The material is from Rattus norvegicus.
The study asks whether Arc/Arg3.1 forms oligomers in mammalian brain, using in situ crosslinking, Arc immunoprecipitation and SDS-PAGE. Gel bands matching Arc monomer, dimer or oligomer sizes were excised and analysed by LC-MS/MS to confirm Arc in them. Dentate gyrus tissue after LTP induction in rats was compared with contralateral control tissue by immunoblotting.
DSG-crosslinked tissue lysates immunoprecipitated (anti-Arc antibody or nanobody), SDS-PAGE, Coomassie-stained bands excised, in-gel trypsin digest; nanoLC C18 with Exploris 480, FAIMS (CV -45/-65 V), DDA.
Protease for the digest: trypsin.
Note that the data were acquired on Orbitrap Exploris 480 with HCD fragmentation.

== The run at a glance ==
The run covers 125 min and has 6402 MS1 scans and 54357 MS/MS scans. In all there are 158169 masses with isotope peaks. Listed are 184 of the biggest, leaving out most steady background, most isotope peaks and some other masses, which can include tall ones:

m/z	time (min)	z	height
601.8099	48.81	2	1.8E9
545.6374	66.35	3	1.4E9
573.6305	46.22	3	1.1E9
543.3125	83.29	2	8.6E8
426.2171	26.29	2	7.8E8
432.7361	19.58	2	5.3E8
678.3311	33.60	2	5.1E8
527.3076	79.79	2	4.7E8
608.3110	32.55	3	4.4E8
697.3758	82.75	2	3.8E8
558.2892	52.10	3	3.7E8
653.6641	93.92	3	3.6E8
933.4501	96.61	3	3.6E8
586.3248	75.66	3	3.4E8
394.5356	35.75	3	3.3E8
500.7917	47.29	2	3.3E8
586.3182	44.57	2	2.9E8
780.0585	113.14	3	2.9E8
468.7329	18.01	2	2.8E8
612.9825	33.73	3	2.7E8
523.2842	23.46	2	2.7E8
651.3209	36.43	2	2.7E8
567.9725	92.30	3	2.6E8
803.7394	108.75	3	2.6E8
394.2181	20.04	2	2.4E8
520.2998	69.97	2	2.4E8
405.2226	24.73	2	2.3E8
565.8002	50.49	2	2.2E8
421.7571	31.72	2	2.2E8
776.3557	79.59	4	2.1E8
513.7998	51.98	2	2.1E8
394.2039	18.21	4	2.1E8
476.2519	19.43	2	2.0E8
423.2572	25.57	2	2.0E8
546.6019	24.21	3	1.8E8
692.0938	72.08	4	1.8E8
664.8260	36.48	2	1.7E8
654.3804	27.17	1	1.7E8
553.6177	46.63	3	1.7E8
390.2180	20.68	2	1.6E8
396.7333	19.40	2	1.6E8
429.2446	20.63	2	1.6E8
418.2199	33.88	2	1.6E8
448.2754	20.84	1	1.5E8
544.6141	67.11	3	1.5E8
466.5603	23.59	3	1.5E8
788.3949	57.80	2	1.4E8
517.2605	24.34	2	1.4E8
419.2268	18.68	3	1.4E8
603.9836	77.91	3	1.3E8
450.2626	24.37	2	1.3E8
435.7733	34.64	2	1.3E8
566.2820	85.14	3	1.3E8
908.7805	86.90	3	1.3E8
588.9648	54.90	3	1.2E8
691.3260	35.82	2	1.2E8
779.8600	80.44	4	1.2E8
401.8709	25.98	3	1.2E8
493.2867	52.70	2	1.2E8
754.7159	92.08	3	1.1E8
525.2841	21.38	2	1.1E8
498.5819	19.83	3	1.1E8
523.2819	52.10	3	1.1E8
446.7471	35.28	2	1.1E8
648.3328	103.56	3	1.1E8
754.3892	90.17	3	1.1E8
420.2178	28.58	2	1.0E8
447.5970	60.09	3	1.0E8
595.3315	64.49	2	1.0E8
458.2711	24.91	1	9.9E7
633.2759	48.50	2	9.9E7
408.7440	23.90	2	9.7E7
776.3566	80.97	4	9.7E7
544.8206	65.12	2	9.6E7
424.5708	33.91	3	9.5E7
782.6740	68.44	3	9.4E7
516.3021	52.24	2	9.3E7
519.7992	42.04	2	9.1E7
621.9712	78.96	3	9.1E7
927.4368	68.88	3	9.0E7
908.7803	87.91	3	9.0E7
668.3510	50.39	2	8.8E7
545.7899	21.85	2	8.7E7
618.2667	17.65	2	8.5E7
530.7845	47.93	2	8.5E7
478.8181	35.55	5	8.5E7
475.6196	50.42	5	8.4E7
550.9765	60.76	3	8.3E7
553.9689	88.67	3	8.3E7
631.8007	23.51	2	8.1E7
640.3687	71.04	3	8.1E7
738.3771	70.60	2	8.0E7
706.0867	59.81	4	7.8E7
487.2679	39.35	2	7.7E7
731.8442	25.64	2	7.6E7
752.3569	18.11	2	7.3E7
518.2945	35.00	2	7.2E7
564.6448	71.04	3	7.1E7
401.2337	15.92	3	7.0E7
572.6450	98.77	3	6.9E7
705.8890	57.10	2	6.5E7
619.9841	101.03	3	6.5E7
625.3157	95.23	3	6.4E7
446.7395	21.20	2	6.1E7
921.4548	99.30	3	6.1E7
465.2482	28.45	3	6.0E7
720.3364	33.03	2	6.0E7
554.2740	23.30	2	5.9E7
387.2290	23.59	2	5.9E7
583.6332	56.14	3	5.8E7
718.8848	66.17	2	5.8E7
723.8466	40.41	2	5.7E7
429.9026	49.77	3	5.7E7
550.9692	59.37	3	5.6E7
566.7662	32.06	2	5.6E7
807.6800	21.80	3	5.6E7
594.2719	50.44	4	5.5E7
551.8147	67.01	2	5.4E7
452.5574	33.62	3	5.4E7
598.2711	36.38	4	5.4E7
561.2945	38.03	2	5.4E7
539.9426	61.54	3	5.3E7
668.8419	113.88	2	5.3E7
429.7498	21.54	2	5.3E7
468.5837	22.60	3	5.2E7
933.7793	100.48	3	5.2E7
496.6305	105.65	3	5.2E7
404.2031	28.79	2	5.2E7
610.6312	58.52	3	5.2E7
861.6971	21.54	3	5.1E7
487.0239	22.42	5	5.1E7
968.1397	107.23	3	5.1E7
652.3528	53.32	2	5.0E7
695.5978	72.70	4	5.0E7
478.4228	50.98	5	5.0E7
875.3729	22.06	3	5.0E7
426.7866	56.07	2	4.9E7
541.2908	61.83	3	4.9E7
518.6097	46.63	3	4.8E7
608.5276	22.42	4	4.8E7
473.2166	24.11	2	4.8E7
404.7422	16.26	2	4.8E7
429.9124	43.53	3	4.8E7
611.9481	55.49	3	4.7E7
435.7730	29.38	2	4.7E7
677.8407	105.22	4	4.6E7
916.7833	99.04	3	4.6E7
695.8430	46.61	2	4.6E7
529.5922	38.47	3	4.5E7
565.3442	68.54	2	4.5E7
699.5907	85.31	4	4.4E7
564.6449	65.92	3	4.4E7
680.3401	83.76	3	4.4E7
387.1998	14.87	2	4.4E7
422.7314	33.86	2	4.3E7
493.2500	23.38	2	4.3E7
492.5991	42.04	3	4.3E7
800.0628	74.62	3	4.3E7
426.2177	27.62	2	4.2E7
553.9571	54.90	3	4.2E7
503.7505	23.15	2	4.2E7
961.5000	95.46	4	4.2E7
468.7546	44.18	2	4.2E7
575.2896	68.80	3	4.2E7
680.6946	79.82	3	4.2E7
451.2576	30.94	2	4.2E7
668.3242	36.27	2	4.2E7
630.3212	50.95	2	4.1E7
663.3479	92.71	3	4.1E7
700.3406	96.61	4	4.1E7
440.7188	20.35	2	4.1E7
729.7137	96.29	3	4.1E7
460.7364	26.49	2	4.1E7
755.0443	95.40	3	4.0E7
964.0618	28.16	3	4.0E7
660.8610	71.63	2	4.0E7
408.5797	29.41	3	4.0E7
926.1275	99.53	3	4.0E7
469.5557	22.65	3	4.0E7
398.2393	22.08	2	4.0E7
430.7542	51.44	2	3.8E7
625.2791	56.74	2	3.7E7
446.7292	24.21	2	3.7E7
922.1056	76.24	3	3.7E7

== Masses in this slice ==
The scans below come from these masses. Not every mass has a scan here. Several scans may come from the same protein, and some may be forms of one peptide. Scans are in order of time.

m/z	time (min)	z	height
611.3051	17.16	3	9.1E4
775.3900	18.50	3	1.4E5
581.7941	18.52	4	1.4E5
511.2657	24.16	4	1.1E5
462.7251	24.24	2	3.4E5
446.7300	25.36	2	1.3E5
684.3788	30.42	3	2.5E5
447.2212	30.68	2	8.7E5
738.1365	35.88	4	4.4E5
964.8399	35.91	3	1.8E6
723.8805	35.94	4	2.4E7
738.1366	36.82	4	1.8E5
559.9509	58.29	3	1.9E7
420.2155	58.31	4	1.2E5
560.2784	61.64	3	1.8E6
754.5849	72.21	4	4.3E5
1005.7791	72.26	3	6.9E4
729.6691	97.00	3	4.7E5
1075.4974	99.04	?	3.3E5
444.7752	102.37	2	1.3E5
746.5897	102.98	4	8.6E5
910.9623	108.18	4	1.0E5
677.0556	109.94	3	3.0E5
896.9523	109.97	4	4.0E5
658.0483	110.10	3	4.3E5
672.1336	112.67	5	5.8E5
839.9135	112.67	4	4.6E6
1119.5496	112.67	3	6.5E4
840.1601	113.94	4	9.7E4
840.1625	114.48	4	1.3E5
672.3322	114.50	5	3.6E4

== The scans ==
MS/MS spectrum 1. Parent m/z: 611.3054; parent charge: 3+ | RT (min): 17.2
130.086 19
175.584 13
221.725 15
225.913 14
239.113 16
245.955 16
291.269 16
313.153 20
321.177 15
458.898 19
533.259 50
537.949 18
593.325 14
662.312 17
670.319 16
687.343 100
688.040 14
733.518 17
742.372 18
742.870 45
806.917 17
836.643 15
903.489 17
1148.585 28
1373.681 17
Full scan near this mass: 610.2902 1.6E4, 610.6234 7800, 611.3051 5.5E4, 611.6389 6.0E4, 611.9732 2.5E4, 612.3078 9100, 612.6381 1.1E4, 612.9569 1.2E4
Peak annotations: y1-NH3 130.086; b3-H2O 313.153; y3 321.177; y5 533.259; y6 662.312; y13++ 687.343; y14-H2O++ 742.372; y14-NH3++ 742.870; y8 903.489; y11 1148.585; y13 1373.681
Candidate sequences:
1. TTQQPQSGTLKEPDSSK, fairly high, 90%

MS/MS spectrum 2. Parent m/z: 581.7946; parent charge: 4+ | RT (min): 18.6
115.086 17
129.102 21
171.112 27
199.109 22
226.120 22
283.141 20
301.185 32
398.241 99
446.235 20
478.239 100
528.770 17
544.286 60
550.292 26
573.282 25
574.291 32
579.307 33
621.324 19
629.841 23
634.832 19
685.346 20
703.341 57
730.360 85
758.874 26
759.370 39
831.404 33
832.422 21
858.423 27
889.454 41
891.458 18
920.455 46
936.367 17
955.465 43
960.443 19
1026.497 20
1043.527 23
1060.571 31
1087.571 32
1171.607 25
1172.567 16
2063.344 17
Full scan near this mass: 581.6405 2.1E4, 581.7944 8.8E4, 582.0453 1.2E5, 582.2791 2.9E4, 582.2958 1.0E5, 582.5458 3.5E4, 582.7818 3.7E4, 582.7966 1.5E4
Peak annotations: y1-H2O 129.102; a2 171.112; b2 199.109; internal PQ 226.120; internal PQG 283.141; y3 301.185; y4 398.241; y9++ 478.239; b11++ 544.286; b13++ 621.324; b14++ 685.346; y7 730.360; y8 858.423; y9 955.465; b11 1087.571
Candidate sequences:
1. TPPQRPAPQGGPGQPQGM[Oxidation]QPPGK, fairly high, 90%

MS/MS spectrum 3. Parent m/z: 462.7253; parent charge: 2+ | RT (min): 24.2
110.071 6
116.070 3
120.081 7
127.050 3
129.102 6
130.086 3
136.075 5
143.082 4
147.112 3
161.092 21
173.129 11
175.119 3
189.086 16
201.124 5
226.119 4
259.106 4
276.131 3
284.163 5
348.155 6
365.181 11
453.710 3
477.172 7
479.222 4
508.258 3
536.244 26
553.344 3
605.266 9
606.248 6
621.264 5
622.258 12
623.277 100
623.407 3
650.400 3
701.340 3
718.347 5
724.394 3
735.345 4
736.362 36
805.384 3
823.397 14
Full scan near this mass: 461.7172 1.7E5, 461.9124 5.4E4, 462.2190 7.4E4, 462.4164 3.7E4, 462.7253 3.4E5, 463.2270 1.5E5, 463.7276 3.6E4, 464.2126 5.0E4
Peak annotations: y1-H2O 129.102; y1-NH3 130.086; y1 147.112; a2 161.092; internal SI-CO 173.129; b2 189.086; internal SI 201.124; b3-H2O 284.163; y2-NH3 348.155; y2 365.181; internal SGNW[Dioxidation] 477.172; y3 479.222; y4 536.244; y5-H2O 605.266; y5-NH3 606.248; y5 623.277; y6-H2O 718.347; y6 736.362; y7-H2O 805.384; y7 823.397
Candidate sequences:
1. TSISGNW[Dioxidation]K, fairly high, 90%

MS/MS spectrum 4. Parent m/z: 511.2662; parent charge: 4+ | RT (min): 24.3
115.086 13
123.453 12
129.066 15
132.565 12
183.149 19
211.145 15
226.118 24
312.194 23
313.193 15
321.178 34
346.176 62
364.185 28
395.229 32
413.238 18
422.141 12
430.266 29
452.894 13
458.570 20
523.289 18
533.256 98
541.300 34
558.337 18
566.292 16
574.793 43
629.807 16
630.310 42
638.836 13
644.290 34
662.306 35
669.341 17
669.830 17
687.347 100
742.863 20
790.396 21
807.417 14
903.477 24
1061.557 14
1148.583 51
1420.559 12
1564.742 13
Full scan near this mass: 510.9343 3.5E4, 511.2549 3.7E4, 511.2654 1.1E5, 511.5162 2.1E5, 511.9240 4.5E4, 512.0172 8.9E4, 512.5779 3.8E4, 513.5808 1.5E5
Against scan 1, the neutral mass is about 210.14 Da heavier. Shared peaks include that scan's y3, y5, y6, y8, y11 and y13++.
Peak annotations: a2 183.149; b2 211.145; internal QP 226.118; b3 312.194; y3 321.178; b4-H2O 395.229; b4 413.238; y13+++ 458.570; b5-H2O 523.289; y5 533.256; b5 541.300; y11++ 574.793; y12-H2O++ 629.807; y12-NH3++ 630.310; y6-H2O 644.290; y6 662.306; y13++ 687.347; y14-NH3++ 742.863; y7 790.396; y8 903.477; y10 1061.557; y11 1148.583
Candidate sequences:
1. PLTTQQPQSGTLKEPDSSK, high, 99%

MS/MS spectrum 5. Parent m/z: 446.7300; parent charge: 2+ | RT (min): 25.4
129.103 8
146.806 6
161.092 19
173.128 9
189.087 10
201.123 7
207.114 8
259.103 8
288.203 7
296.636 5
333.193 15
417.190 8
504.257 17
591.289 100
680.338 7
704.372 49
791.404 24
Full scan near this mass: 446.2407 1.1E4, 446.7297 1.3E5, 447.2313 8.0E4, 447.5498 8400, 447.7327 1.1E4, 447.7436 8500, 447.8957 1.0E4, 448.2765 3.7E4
Against scan 3, the neutral mass is about 31.99 Da lighter. Shared peaks include that scan's b2. Shifted by that mass: that scan's y2 to 333.193, y4 to 504.257, y5 to 591.289, y6 to 704.372, y7 to 791.404.
Peak annotations: y1-H2O 129.103; a2 161.092; internal SI-CO 173.128; b2 189.087; internal SI 201.123; internal SGN 259.103; y2 333.193; y4 504.257; y5 591.289; y6 704.372; y7 791.404
Candidate sequences:
1. TSISGNWK, high, 99%

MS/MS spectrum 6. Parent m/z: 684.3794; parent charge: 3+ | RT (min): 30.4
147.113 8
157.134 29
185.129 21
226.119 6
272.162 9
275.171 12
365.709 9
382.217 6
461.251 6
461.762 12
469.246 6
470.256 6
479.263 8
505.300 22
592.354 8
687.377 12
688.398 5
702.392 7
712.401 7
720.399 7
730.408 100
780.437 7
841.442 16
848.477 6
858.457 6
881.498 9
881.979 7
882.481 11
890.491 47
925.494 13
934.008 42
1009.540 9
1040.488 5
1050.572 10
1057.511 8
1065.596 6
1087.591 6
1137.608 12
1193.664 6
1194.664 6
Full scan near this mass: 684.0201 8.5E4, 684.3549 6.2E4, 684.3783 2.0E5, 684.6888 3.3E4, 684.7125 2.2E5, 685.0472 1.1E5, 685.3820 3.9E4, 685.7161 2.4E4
Peak annotations: y1 147.113; a2 157.134; b2 185.129; internal PQ 226.119; b3 272.162; y7++ 365.709; b5-H2O 479.263; y5 505.300; internal PQRPL 592.354; y7-H2O 712.401; y7 730.408; y8-NH3 841.442; y8 858.457; y16-H2O++ 881.498; y16-NH3++ 881.979; y16-NH3++ isotope 882.481; y16++ 890.491; y17-NH3++ 925.494; y17++ 934.008; b10 1065.596; y10 1087.591; b11 1193.664; b11 isotope 1194.664
Candidate sequences:
1. ALSPQRPLTTQQPQSGTLK, fairly high, 90%

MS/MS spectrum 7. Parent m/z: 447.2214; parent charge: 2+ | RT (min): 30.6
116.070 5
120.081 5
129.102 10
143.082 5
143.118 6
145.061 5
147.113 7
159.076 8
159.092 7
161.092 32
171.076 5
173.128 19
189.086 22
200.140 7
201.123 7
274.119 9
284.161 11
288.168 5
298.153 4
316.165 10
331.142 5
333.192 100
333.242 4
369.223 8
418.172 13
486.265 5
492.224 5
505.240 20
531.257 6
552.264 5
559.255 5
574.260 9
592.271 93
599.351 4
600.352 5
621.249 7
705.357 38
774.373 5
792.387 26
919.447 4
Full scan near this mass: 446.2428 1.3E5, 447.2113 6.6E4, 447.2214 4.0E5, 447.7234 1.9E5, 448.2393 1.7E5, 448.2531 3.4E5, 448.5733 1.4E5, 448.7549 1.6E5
Relative to scan 5, this peptide measures about 0.98 Da heavier. The peaks in common include scan 5's b2 and y2. Shifted by that mass: that scan's y4 to 505.240, y5 to 592.271, y6 to 705.357, y7 to 792.387.
Peak annotations: y1-H2O 129.102; internal SG 145.061; y1 147.113; imm(W) 159.092; a2 161.092; b2-H2O 171.076; internal SI-CO 173.128; b2 189.086; internal SI 201.123; b3-H2O 284.161; y2-NH3 316.165; y2 333.192; y4 505.240; y5-H2O 574.260; y5 592.271; y6 705.357; y7-H2O 774.373; y7 792.387
Candidate sequences:
1. TSISGN[Deamidated]WK, high, 98%

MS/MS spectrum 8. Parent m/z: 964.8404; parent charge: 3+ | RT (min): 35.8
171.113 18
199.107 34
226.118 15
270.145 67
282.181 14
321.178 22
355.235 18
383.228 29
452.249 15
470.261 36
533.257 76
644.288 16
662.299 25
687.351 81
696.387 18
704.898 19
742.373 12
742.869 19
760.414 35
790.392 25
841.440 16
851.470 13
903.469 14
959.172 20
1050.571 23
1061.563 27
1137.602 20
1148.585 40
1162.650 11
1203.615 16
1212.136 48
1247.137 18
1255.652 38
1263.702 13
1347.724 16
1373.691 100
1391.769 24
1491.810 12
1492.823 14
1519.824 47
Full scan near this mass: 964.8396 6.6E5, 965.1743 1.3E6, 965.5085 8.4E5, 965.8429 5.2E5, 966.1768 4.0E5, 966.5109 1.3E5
Against scan 4, this peptide measures about 850.46 Da heavier. Shared peaks include scan 4's y3, y5, y6, y7, y8, y10, y11 and y13++. Shifted by that mass: scan 4's b3 to 1162.650 (b11 here), b4 to 1263.702 (b12 here), b5 to 1391.769 (b13 here).
Peak annotations: a2 171.113; b2 199.107; internal PQ 226.118; b3 270.145; internal PAL 282.181; y3 321.178; a4 355.235; b4 383.228; y8++ 452.249; b5 470.261; y5 533.257; y6-H2O 644.288; y6 662.299; y13++ 687.351; b13++ 696.387; y14-H2O++ 742.373; y14-NH3++ 742.869; b14++ 760.414; y7 790.392; b8 851.470; y8 903.469; precursor-NH3+++ 959.172; y10 1061.563; y11 1148.585; b11 1162.650; y22-NH3++ 1203.615; y22++ 1212.136; y23-NH3++ 1247.137; y23++ 1255.652; b12 1263.702; y25++ 1347.724; y13 1373.691; b13 1391.769; b14 1519.824
Candidate sequences:
1. TPALSPQRPLTTQQPQSGTLKEPDSSK, high, 99%

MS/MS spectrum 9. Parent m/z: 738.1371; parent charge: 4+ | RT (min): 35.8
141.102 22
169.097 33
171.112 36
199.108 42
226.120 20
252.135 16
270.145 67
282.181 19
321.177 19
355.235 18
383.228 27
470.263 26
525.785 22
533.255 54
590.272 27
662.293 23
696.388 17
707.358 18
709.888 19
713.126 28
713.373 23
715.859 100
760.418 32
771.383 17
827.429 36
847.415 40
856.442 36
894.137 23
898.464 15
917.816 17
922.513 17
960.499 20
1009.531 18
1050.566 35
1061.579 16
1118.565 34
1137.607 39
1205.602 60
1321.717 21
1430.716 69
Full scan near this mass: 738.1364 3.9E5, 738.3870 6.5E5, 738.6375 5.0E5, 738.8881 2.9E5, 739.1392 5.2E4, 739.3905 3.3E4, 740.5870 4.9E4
Relative to scan 8, this peptide measures about 57.02 Da heavier. Recurring here: scan 8's b3, b4, b5, b13++, b14++, y3, y5 and y6. Moved by the same mass: scan 8's y7 to 847.415, y8 to 960.499, y10 to 1118.565, y11 to 1205.602, y13 to 1430.716.
Peak annotations: internal PA-CO 141.102; internal PA 169.097; a2 171.112; b2 199.108; internal PQ 226.120; b3-H2O 252.135; b3 270.145; internal PAL 282.181; y3 321.177; a4 355.235; b4 383.228; b5 470.263; y5 533.255; y6 662.293; b13++ 696.388; y13++ 715.859; b14++ 760.418; y14-NH3++ 771.383; y22+++ 827.429; y7 847.415; y23+++ 856.442; y24+++ 894.137; y25+++ 917.816; y8 960.499; y10 1118.565; y11 1205.602; y13 1430.716
Candidate sequences:
1. TPALSPQRPLTTQQPQSGTLK[Carbamidomethyl]EPDSSK, medium, 70%
2. none of these, very low, 30%

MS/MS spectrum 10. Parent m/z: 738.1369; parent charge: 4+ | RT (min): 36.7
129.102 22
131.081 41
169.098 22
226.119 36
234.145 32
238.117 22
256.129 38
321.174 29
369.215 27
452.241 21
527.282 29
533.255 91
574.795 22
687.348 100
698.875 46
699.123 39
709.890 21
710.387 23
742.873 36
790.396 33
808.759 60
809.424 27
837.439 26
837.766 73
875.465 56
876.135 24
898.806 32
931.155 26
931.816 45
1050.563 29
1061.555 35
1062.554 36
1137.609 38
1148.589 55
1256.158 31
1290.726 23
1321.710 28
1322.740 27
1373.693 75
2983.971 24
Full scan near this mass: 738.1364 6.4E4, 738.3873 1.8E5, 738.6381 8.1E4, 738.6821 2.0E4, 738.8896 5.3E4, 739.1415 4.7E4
Peak annotations: y1-H2O 129.102; a1 131.081; internal PA 169.098; internal PQ 226.119; y2 234.145; b2-H2O 238.117; b2 256.129; y3 321.174; internal PALS 369.215; y8++ 452.241; b5 527.282; y5 533.255; y11++ 574.795; y13++ 687.348; y14-NH3++ 742.873; y7 790.396; b15++ 837.439; y25+++ 898.806; y26+++ 931.155; y10 1061.555; y10 isotope 1062.554; y11 1148.589; y13 1373.693
Candidate sequences:
1. [Carbamidomethyl]-TPALSPQRPLTTQQPQSGTLKEPDSSK, very low, 35%
2. none of these, medium, 65%

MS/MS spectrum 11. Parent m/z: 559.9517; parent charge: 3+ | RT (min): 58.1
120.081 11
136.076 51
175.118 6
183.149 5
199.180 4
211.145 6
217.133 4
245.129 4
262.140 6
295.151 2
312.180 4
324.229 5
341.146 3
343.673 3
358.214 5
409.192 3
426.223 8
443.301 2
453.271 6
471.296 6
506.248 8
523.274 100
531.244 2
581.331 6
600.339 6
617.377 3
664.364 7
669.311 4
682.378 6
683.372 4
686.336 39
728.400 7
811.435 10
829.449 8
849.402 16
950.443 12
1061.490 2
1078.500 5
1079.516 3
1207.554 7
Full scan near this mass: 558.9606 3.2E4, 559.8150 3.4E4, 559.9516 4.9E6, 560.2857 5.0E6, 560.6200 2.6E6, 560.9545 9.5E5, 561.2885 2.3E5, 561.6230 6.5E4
Peak annotations: imm(F) 120.081; imm(Y) 136.076; y1 175.118; internal PL-CO 183.149; internal PL 211.145; a2 217.133; b2 245.129; y4++ 262.140; y2-NH3 295.151; y2 312.180; internal PLI 324.229; y5++ 343.673; b3 358.214; y3-NH3 409.192; y3 426.223; a4 443.301; internal PLIE 453.271; b4 471.296; y4-NH3 506.248; y4 523.274; y8-NH3++ 531.244; internal PLIEQ 581.331; b5 600.339; y5-NH3 669.311; internal PLIEQT 682.378; y5 686.336; b6 728.400; b7-H2O 811.435; b7 829.449; y6 849.402; y7 950.443; y8-NH3 1061.490; y8 1078.500; y9 1207.554
Candidate sequences:
1. FPLIEQTYYPNHR, high, 99%

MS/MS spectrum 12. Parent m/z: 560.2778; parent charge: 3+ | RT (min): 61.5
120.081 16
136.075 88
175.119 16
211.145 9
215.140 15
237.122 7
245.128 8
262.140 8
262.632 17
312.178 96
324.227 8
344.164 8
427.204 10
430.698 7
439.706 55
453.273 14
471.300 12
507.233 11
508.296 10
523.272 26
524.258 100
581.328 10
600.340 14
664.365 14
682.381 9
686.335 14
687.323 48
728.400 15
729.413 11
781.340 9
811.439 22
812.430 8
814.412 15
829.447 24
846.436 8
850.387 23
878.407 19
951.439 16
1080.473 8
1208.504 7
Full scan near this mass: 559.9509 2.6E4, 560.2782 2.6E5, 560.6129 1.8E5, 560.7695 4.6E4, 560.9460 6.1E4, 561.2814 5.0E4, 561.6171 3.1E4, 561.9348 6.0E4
Relative to scan 11, this peptide measures about 0.98 Da heavier. Shared peaks include scan 11's b2, b4, b5, b6, b7, y1 and y2. Moved by the same mass, divided by the ion's charge: scan 11's y3 to 427.204, y4 to 524.258, y4++ to 262.632, y5 to 687.323, y5++ to 344.164.
Peak annotations: imm(F) 120.081; imm(Y) 136.075; y1 175.119; internal PL 211.145; b2 245.128; y4++ 262.632; y2 312.178; internal PLI 324.227; y5++ 344.164; y3 427.204; internal PLIE 453.273; b4 471.300; y4-NH3 507.233; y4 524.258; internal PLIEQ 581.328; b5 600.340; internal PLIEQT 682.381; y5 687.323; b6 728.400; b7-H2O 811.439; b7-NH3 812.430; b7 829.447; y6 850.387; y7 951.439
Candidate sequences:
1. FPLIEQTYYPN[Deamidated]HR, high, 98%

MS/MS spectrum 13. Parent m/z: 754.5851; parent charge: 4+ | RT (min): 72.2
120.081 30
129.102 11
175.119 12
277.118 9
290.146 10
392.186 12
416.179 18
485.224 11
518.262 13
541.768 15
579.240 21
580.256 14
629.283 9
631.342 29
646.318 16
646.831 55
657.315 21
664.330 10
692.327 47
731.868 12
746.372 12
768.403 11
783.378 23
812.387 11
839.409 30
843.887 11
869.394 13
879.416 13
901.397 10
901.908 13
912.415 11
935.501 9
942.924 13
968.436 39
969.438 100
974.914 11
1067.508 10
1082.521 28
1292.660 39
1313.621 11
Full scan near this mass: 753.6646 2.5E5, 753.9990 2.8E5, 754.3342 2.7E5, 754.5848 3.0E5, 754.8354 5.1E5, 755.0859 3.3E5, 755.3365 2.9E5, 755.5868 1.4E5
Peak annotations: imm(F) 120.081; y1 175.119; internal FE 277.118; y2 290.146; y6++ 392.186; b4 416.179; y8++ 485.224; y4 518.262; y9++ 541.768; b5 579.240; y5-NH3 629.283; y5 646.318; y11++ 646.831; a6 664.330; b6 692.327; y6 783.378; b7 839.409; y14++ 843.887; y15-CH4SO++ 869.394; y15++ 901.397; y7 912.415; b8 968.436; y8 969.438; y16++ 974.914; b9 1067.508; y9 1082.521; y11 1292.660
Candidate sequences:
1. DGKDYIFEVM[Oxidation]DC[Carbamidomethyl]SM[Oxidation]PLIGEHQVEDR, high, 99%

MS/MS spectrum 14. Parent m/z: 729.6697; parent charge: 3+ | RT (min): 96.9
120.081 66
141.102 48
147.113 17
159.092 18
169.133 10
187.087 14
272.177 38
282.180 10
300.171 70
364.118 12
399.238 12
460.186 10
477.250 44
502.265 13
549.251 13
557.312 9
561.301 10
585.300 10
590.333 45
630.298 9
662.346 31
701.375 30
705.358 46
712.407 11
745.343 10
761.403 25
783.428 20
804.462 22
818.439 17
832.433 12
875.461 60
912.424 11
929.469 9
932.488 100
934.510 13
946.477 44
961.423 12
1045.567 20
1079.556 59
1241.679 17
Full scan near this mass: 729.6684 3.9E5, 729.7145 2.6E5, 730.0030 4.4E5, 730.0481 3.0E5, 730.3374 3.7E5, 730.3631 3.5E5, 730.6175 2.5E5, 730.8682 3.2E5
Peak annotations: imm(F) 120.081; y1 147.113; imm(W) 159.092; a2 272.177; b2 300.171; internal SEM[Oxidation] 364.118; b3 399.238; internal DIC[Carbamidomethyl]A 460.186; y4 477.250; a5 557.312; b5 585.300; y5 590.333; y6 705.358; b6 745.343; y7 818.439; y8 875.461; y9 932.488; b8 961.423; y10 1079.556
Candidate sequences:
1. LWVDAC[Carbamidomethyl]SEM[Oxidation]FGGLDIC[Carbamidomethyl]AVK, medium, 80%
2. LWVDSC[Carbamidomethyl]SEMFGGLDIC[Carbamidomethyl]AVK, very low, 20%
Probable second peptide in the scan: ASAFALQEQPVVNAVIDDATK (3+), giving y5 549.251; b6 561.301; y7 761.403; y12 1241.679

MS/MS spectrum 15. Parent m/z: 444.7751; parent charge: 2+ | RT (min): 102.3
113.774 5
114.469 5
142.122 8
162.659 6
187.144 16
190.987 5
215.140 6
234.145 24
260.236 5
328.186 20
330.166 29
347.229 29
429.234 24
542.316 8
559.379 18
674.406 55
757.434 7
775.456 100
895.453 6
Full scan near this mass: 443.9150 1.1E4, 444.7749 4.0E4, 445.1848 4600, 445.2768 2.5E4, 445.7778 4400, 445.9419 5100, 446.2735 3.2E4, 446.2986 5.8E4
Peak annotations: a2 187.144; b2 215.140; y2 234.145; internal DLV 328.186; b3 330.166; y3 347.229; internal TDLV 429.234; b5 542.316; y5 559.379; y6 674.406; y7-H2O 757.434; y7 775.456
Candidate sequences:
1. ITDLVISK, high, 99%

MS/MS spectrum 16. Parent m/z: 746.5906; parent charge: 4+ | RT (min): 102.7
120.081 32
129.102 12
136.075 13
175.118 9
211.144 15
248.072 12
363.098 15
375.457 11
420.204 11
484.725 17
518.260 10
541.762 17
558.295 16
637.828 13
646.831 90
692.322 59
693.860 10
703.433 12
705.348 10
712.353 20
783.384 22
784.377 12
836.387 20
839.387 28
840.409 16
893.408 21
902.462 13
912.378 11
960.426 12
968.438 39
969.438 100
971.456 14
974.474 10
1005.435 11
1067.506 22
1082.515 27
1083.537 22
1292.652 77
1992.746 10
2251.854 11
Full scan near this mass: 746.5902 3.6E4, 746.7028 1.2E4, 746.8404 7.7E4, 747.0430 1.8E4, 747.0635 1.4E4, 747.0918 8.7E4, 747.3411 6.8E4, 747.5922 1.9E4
Compared with scan 13, this peptide measures about 31.98 Da lighter. Recurring here: scan 13's y1, y4, y6, y8, y9, y9++, y11 and y11++.
Peak annotations: imm(F) 120.081; imm(Y) 136.075; y1 175.118; internal PL 211.144; internal C[Carbamidomethyl]S 248.072; internal DC[Carbamidomethyl]S 363.098; b7++ 420.204; b8++ 484.725; y4 518.260; y9++ 541.762; y11-H2O++ 637.828; y11++ 646.831; b6 692.322; y12++ 712.353; y6 783.384; b7 839.387; y15++ 893.408; b8 968.438; y8 969.438; b9 1067.506; y9 1082.515; y11 1292.652
Candidate sequences:
1. DGKDYIFEVMDC[Carbamidomethyl]SMPLIGEHQVEDR, high, 99%

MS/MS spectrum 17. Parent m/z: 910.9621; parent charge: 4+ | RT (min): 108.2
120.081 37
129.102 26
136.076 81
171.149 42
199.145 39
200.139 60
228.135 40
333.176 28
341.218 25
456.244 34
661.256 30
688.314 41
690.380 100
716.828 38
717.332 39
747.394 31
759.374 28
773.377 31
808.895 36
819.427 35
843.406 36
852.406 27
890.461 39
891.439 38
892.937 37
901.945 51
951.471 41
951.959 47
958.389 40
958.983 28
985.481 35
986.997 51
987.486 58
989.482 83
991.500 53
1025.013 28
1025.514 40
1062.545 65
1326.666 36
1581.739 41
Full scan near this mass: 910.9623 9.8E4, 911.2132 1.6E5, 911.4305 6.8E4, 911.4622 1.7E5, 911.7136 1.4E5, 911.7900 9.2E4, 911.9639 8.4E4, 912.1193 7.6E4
Peak annotations: imm(F) 120.081; y1-H2O 129.102; imm(Y) 136.076; internal VV-CO 171.149; internal VV 199.145; y2-H2O 200.139; y3 333.176; y6 690.380; b11++ 716.828; b11++ isotope 717.332; b12++ 773.377; b13++ 808.895; y7 819.427; b14-H2O++ 843.406; b14++ 852.406; y8 890.461; b15-H2O++ 892.937; b15++ 901.945; b16++ 951.471; b8 985.481; b17++ 986.997; y9 991.500; y10 1062.545; y12 1326.666
Candidate sequences:
1. VKVENHYDFQD[Carbamidomethyl]IASVVALTQTYATAEPFIDAK, very low, 20%
2. VKVENH[Carbamidomethyl]YDFQDIASVVALTQTYATAEPFIDAK, very low, 5%
3. VK[Carbamidomethyl]VENHYDFQDIASVVALTQTYATAEPFIDAK, very low, 5%
4. none of these, medium, 70%

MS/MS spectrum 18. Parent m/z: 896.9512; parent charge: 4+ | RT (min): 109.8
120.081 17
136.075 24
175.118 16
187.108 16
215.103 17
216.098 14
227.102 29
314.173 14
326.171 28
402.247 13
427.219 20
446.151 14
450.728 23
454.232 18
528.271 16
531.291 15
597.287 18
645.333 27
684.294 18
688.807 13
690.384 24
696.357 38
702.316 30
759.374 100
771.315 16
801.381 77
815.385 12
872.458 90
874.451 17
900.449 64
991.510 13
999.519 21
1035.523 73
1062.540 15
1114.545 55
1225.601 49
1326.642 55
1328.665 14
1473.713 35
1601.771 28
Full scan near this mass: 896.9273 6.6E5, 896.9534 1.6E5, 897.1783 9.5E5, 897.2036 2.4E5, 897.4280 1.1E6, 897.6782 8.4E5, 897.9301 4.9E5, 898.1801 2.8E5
Peak annotations: imm(F) 120.081; imm(Y) 136.075; b7-H2O++ 427.219; b11++ 688.807; y6 690.384; b14-H2O++ 815.385; y8-H2O 872.458; y9 991.510; y10 1062.540; y11 1225.601; y12 1326.642
Candidate sequences:
1. VKVEN[Deamidated]HYDFQDIASVVALTQTYATAEPFIDAK, low, 45%
2. VKVENHYDFQ[Deamidated]DIASVVALTQTYATAEPFIDAK, very low, 5%
3. none of these, low, 50%

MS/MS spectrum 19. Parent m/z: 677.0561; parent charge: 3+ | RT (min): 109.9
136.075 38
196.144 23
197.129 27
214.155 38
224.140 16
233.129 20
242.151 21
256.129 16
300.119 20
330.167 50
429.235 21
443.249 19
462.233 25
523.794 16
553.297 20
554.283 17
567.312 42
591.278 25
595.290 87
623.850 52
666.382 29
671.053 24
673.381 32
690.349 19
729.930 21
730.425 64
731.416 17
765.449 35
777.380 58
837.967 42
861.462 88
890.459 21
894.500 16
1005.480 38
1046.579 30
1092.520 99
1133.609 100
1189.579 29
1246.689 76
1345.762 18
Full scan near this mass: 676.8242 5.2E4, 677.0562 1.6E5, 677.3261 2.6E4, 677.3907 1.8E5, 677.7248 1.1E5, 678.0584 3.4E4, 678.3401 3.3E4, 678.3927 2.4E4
Peak annotations: a2 214.155; b2-H2O 224.140; b2 242.151; internal ITD 330.167; internal TDLV 429.235; internal LITD 443.249; y8++ 523.794; b5-H2O 553.297; b5-NH3 554.283; y9++ 567.312; y10++ 623.850; b6-H2O 666.382; precursor-H2O+++ 671.053; y11++ 673.381; y12++ 729.930; y6 730.425; b7-H2O 765.449; y14++ 837.967; y7 861.462; y15++ 894.500; y8 1046.579; y9 1133.609; y10 1246.689; y11 1345.762
Candidate sequences:
1. QLITDLVISK[Carbamidomethyl]MNQLLSR, fairly high, 90%

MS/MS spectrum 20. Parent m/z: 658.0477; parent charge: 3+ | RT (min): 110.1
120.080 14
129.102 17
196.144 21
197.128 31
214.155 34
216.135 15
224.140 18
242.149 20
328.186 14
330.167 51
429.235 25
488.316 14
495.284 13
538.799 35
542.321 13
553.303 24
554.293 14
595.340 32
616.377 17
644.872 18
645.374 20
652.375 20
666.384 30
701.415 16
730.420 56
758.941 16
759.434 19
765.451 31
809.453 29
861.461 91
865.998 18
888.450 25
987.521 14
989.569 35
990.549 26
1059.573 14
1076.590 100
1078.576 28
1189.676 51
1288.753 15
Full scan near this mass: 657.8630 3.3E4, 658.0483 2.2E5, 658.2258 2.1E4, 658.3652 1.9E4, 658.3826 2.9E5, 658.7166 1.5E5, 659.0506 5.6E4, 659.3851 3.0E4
Relative to scan 19, the neutral mass is about 57.03 Da lighter. The peaks in common include scan 19's b2, y6 and y7. Shifted by that mass, divided by the ion's charge: scan 19's y8 to 989.569, y8++ to 495.284, y9 to 1076.590, y9++ to 538.799, y10 to 1189.676.
Peak annotations: a2 214.155; internal SK 216.135; b2-H2O 224.140; b2 242.149; internal DLV 328.186; internal ITD 330.167; internal TDLV 429.235; y4 488.316; y8++ 495.284; y9++ 538.799; b5-H2O 553.303; y10++ 595.340; y5 616.377; y11++ 644.872; y11++ isotope 645.374; precursor-NH3+++ 652.375; b6-H2O 666.384; y12++ 701.415; y6 730.420; y13++ 758.941; b7-H2O 765.451; y14++ 809.453; y7 861.461; y15++ 865.998; y8 989.569; y9-NH3 1059.573; y9 1076.590; y10 1189.676; y11 1288.753
Candidate sequences:
1. QLITDLVISKMNQLLSR, high, 99%

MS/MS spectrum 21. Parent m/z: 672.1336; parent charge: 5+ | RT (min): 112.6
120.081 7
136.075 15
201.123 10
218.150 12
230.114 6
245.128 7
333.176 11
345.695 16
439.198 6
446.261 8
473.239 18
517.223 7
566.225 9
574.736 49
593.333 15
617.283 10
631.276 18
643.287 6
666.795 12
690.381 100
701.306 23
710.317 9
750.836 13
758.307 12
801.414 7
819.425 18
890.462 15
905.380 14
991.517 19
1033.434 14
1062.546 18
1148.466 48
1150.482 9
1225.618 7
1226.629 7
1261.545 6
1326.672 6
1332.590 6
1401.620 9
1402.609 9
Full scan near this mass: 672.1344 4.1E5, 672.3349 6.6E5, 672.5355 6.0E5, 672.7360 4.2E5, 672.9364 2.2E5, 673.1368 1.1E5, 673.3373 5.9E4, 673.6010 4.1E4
Peak annotations: imm(F) 120.081; imm(Y) 136.075; a2 201.123; y2 218.150; internal TQ 230.114; internal PF 245.128; y3 333.176; y6++ 345.695; y4 446.261; internal PFID 473.239; b8++ 517.223; b9-NH3++ 566.225; b9++ 574.736; y5 593.333; b10++ 631.276; b5 643.287; b11++ 666.795; y6 690.381; b12-H2O++ 701.306; b12++ 710.317; b13-H2O++ 750.836; b6 758.307; y7-H2O 801.414; y7 819.425; y8 890.462; b7 905.380; y9 991.517; b8 1033.434; y10 1062.546; b9 1148.466; y11 1225.618; y23++ 1226.629; b10 1261.545; y12 1326.672; b11 1332.590; b12-H2O 1401.620; b12-NH3 1402.609
Candidate sequences:
1. VENHYDFQDIASVVALTQTYATAEPFIDAK, high, 99%

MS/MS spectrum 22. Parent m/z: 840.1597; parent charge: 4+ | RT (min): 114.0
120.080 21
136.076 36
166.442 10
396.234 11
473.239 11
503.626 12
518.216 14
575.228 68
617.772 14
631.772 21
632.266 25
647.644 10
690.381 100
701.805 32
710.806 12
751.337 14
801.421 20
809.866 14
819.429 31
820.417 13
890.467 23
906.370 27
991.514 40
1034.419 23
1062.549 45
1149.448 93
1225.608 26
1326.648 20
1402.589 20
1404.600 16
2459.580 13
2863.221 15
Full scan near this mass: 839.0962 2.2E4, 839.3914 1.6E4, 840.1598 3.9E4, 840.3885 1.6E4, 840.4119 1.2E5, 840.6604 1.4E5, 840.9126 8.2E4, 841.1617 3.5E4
Against scan 21, this peptide measures about 0.98 Da heavier. Shared peaks include scan 21's y6, y7, y8, y9, y10, y11 and y12. Moved by the same mass, divided by the ion's charge: scan 21's b7 to 906.370, b8 to 1034.419, b9 to 1149.448, b9++ to 575.228, b10++ to 631.772.
Peak annotations: imm(F) 120.080; imm(Y) 136.076; internal PFID 473.239; b9++ 575.228; b10++ 631.772; y6 690.381; b12-H2O++ 701.805; b12++ 710.806; b13-H2O++ 751.337; y7-H2O 801.421; b14++ 809.866; y7 819.429; y8 890.467; b7 906.370; y9 991.514; b8 1034.419; y10 1062.549; b9 1149.448; y11 1225.608; y12 1326.648; b12-H2O 1402.589
Candidate sequences:
1. VEN[Deamidated]HYDFQDIASVVALTQTYATAEPFIDAK, medium, 80%
2. none of these, very low, 20%

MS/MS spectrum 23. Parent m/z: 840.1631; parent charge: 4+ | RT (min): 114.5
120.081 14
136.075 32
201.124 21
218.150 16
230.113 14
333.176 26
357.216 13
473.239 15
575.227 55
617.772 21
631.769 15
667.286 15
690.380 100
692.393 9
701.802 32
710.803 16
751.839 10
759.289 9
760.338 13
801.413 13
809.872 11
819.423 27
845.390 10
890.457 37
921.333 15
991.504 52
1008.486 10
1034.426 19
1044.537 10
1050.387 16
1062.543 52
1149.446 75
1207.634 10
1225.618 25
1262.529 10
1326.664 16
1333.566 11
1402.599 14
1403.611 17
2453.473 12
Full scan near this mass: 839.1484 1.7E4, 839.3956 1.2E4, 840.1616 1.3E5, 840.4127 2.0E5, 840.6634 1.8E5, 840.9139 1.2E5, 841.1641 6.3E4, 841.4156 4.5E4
Relative to scan 21, the neutral mass is about 0.99 Da heavier. The peaks in common include that scan's y3, y6, y7, y8, y9, y10, y11 and y12. Moved by the same mass, divided by the ion's charge: scan 21's b6 to 759.289, b8 to 1034.426, b9 to 1149.446, b9++ to 575.227, b10 to 1262.529.
Peak annotations: imm(F) 120.081; imm(Y) 136.075; a2 201.124; y2 218.150; internal TQ 230.113; y3 333.176; internal PFID 473.239; b9++ 575.227; b10++ 631.769; b11++ 667.286; y6 690.380; b12-H2O++ 701.802; b12++ 710.803; b6 759.289; b13++ 760.338; y7-H2O 801.413; b14++ 809.872; y7 819.423; b15++ 845.390; y8 890.457; y9 991.504; b8 1034.426; y10-H2O 1044.537; y10 1062.543; b9 1149.446; y11 1225.618; b10 1262.529; y12 1326.664; b11 1333.566; b12-H2O 1402.599; b12-H2O isotope 1403.611
Candidate sequences:
1. VEN[Deamidated]HYDFQDIASVVALTQTYATAEPFIDAK, fairly high, 90%

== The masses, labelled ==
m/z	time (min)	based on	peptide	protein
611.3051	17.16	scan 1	TTQQPQSGTLKEPDSSK	Syn2
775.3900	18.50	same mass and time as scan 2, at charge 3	TPPQRPAPQGGPGQPQGM[Oxidation]QPPGK	Syn2
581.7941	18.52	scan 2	TPPQRPAPQGGPGQPQGM[Oxidation]QPPGK	Syn2
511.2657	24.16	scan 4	PLTTQQPQSGTLKEPDSSK	Syn2
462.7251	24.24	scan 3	TSISGNW[Dioxidation]K	Syn2 (or a close relative)
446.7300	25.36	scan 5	TSISGNWK	Syn2 (or a close relative)
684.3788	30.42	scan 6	ALSPQRPLTTQQPQSGTLK	Syn2
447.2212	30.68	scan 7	TSISGN[Deamidated]WK	Syn2 (or a close relative)
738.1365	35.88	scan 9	TPALSPQRPLTTQQPQSGTLK[Carbamidomethyl]EPDSSK (uncertain)	Syn2, if the peptide is right
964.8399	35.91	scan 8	TPALSPQRPLTTQQPQSGTLKEPDSSK	Syn2
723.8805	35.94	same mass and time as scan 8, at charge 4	TPALSPQRPLTTQQPQSGTLKEPDSSK	Syn2
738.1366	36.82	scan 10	[Carbamidomethyl]-TPALSPQRPLTTQQPQSGTLKEPDSSK (only a guess)	Syn2, if the peptide is right
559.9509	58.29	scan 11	FPLIEQTYYPNHR	Syn2
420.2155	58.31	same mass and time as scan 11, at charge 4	FPLIEQTYYPNHR	Syn2
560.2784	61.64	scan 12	FPLIEQTYYPN[Deamidated]HR	Syn2
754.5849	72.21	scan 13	DGKDYIFEVM[Oxidation]DC[Carbamidomethyl]SM[Oxidation]PLIGEHQVEDR	Syn2
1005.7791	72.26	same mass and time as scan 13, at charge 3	DGKDYIFEVM[Oxidation]DC[Carbamidomethyl]SM[Oxidation]PLIGEHQVEDR	Syn2
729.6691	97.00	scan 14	LWVDAC[Carbamidomethyl]SEM[Oxidation]FGGLDIC[Carbamidomethyl]AVK (uncertain)	Syn2, if the peptide is right
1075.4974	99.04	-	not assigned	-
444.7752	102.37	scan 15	ITDLVISK	Syn2
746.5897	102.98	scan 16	DGKDYIFEVMDC[Carbamidomethyl]SMPLIGEHQVEDR	Syn2
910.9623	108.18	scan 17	VKVENHYDFQD[Carbamidomethyl]IASVVALTQTYATAEPFIDAK (only a guess)	Syn2, if the peptide is right
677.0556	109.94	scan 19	QLITDLVISK[Carbamidomethyl]MNQLLSR	Syn2
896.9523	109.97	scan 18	VKVEN[Deamidated]HYDFQDIASVVALTQTYATAEPFIDAK (only a guess)	Syn2, if the peptide is right
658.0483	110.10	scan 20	QLITDLVISKMNQLLSR	Syn2
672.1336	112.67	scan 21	VENHYDFQDIASVVALTQTYATAEPFIDAK	Syn2
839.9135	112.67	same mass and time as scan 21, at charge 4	VENHYDFQDIASVVALTQTYATAEPFIDAK	Syn2
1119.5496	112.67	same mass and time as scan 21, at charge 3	VENHYDFQDIASVVALTQTYATAEPFIDAK	Syn2
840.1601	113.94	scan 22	VEN[Deamidated]HYDFQDIASVVALTQTYATAEPFIDAK (uncertain)	Syn2, if the peptide is right
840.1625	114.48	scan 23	VEN[Deamidated]HYDFQDIASVVALTQTYATAEPFIDAK	Syn2
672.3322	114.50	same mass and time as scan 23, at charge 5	VEN[Deamidated]HYDFQDIASVVALTQTYATAEPFIDAK	Syn2

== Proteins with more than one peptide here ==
- Scans 1, 2, 3, 4, 5, 6, 7, 8, 11, 12, 13, 15, 16, 19, 20, 21 and 23: 11 peptides of Synapsin-2 (Syn2, Q63537). These scans cover residues 245-257, 283-312, 330-337 and 380-471 of its 586 residues. 1 of the peptides could also come from a close relative. Scans 9, 10, 14, 17, 18 and 22 may belong here too.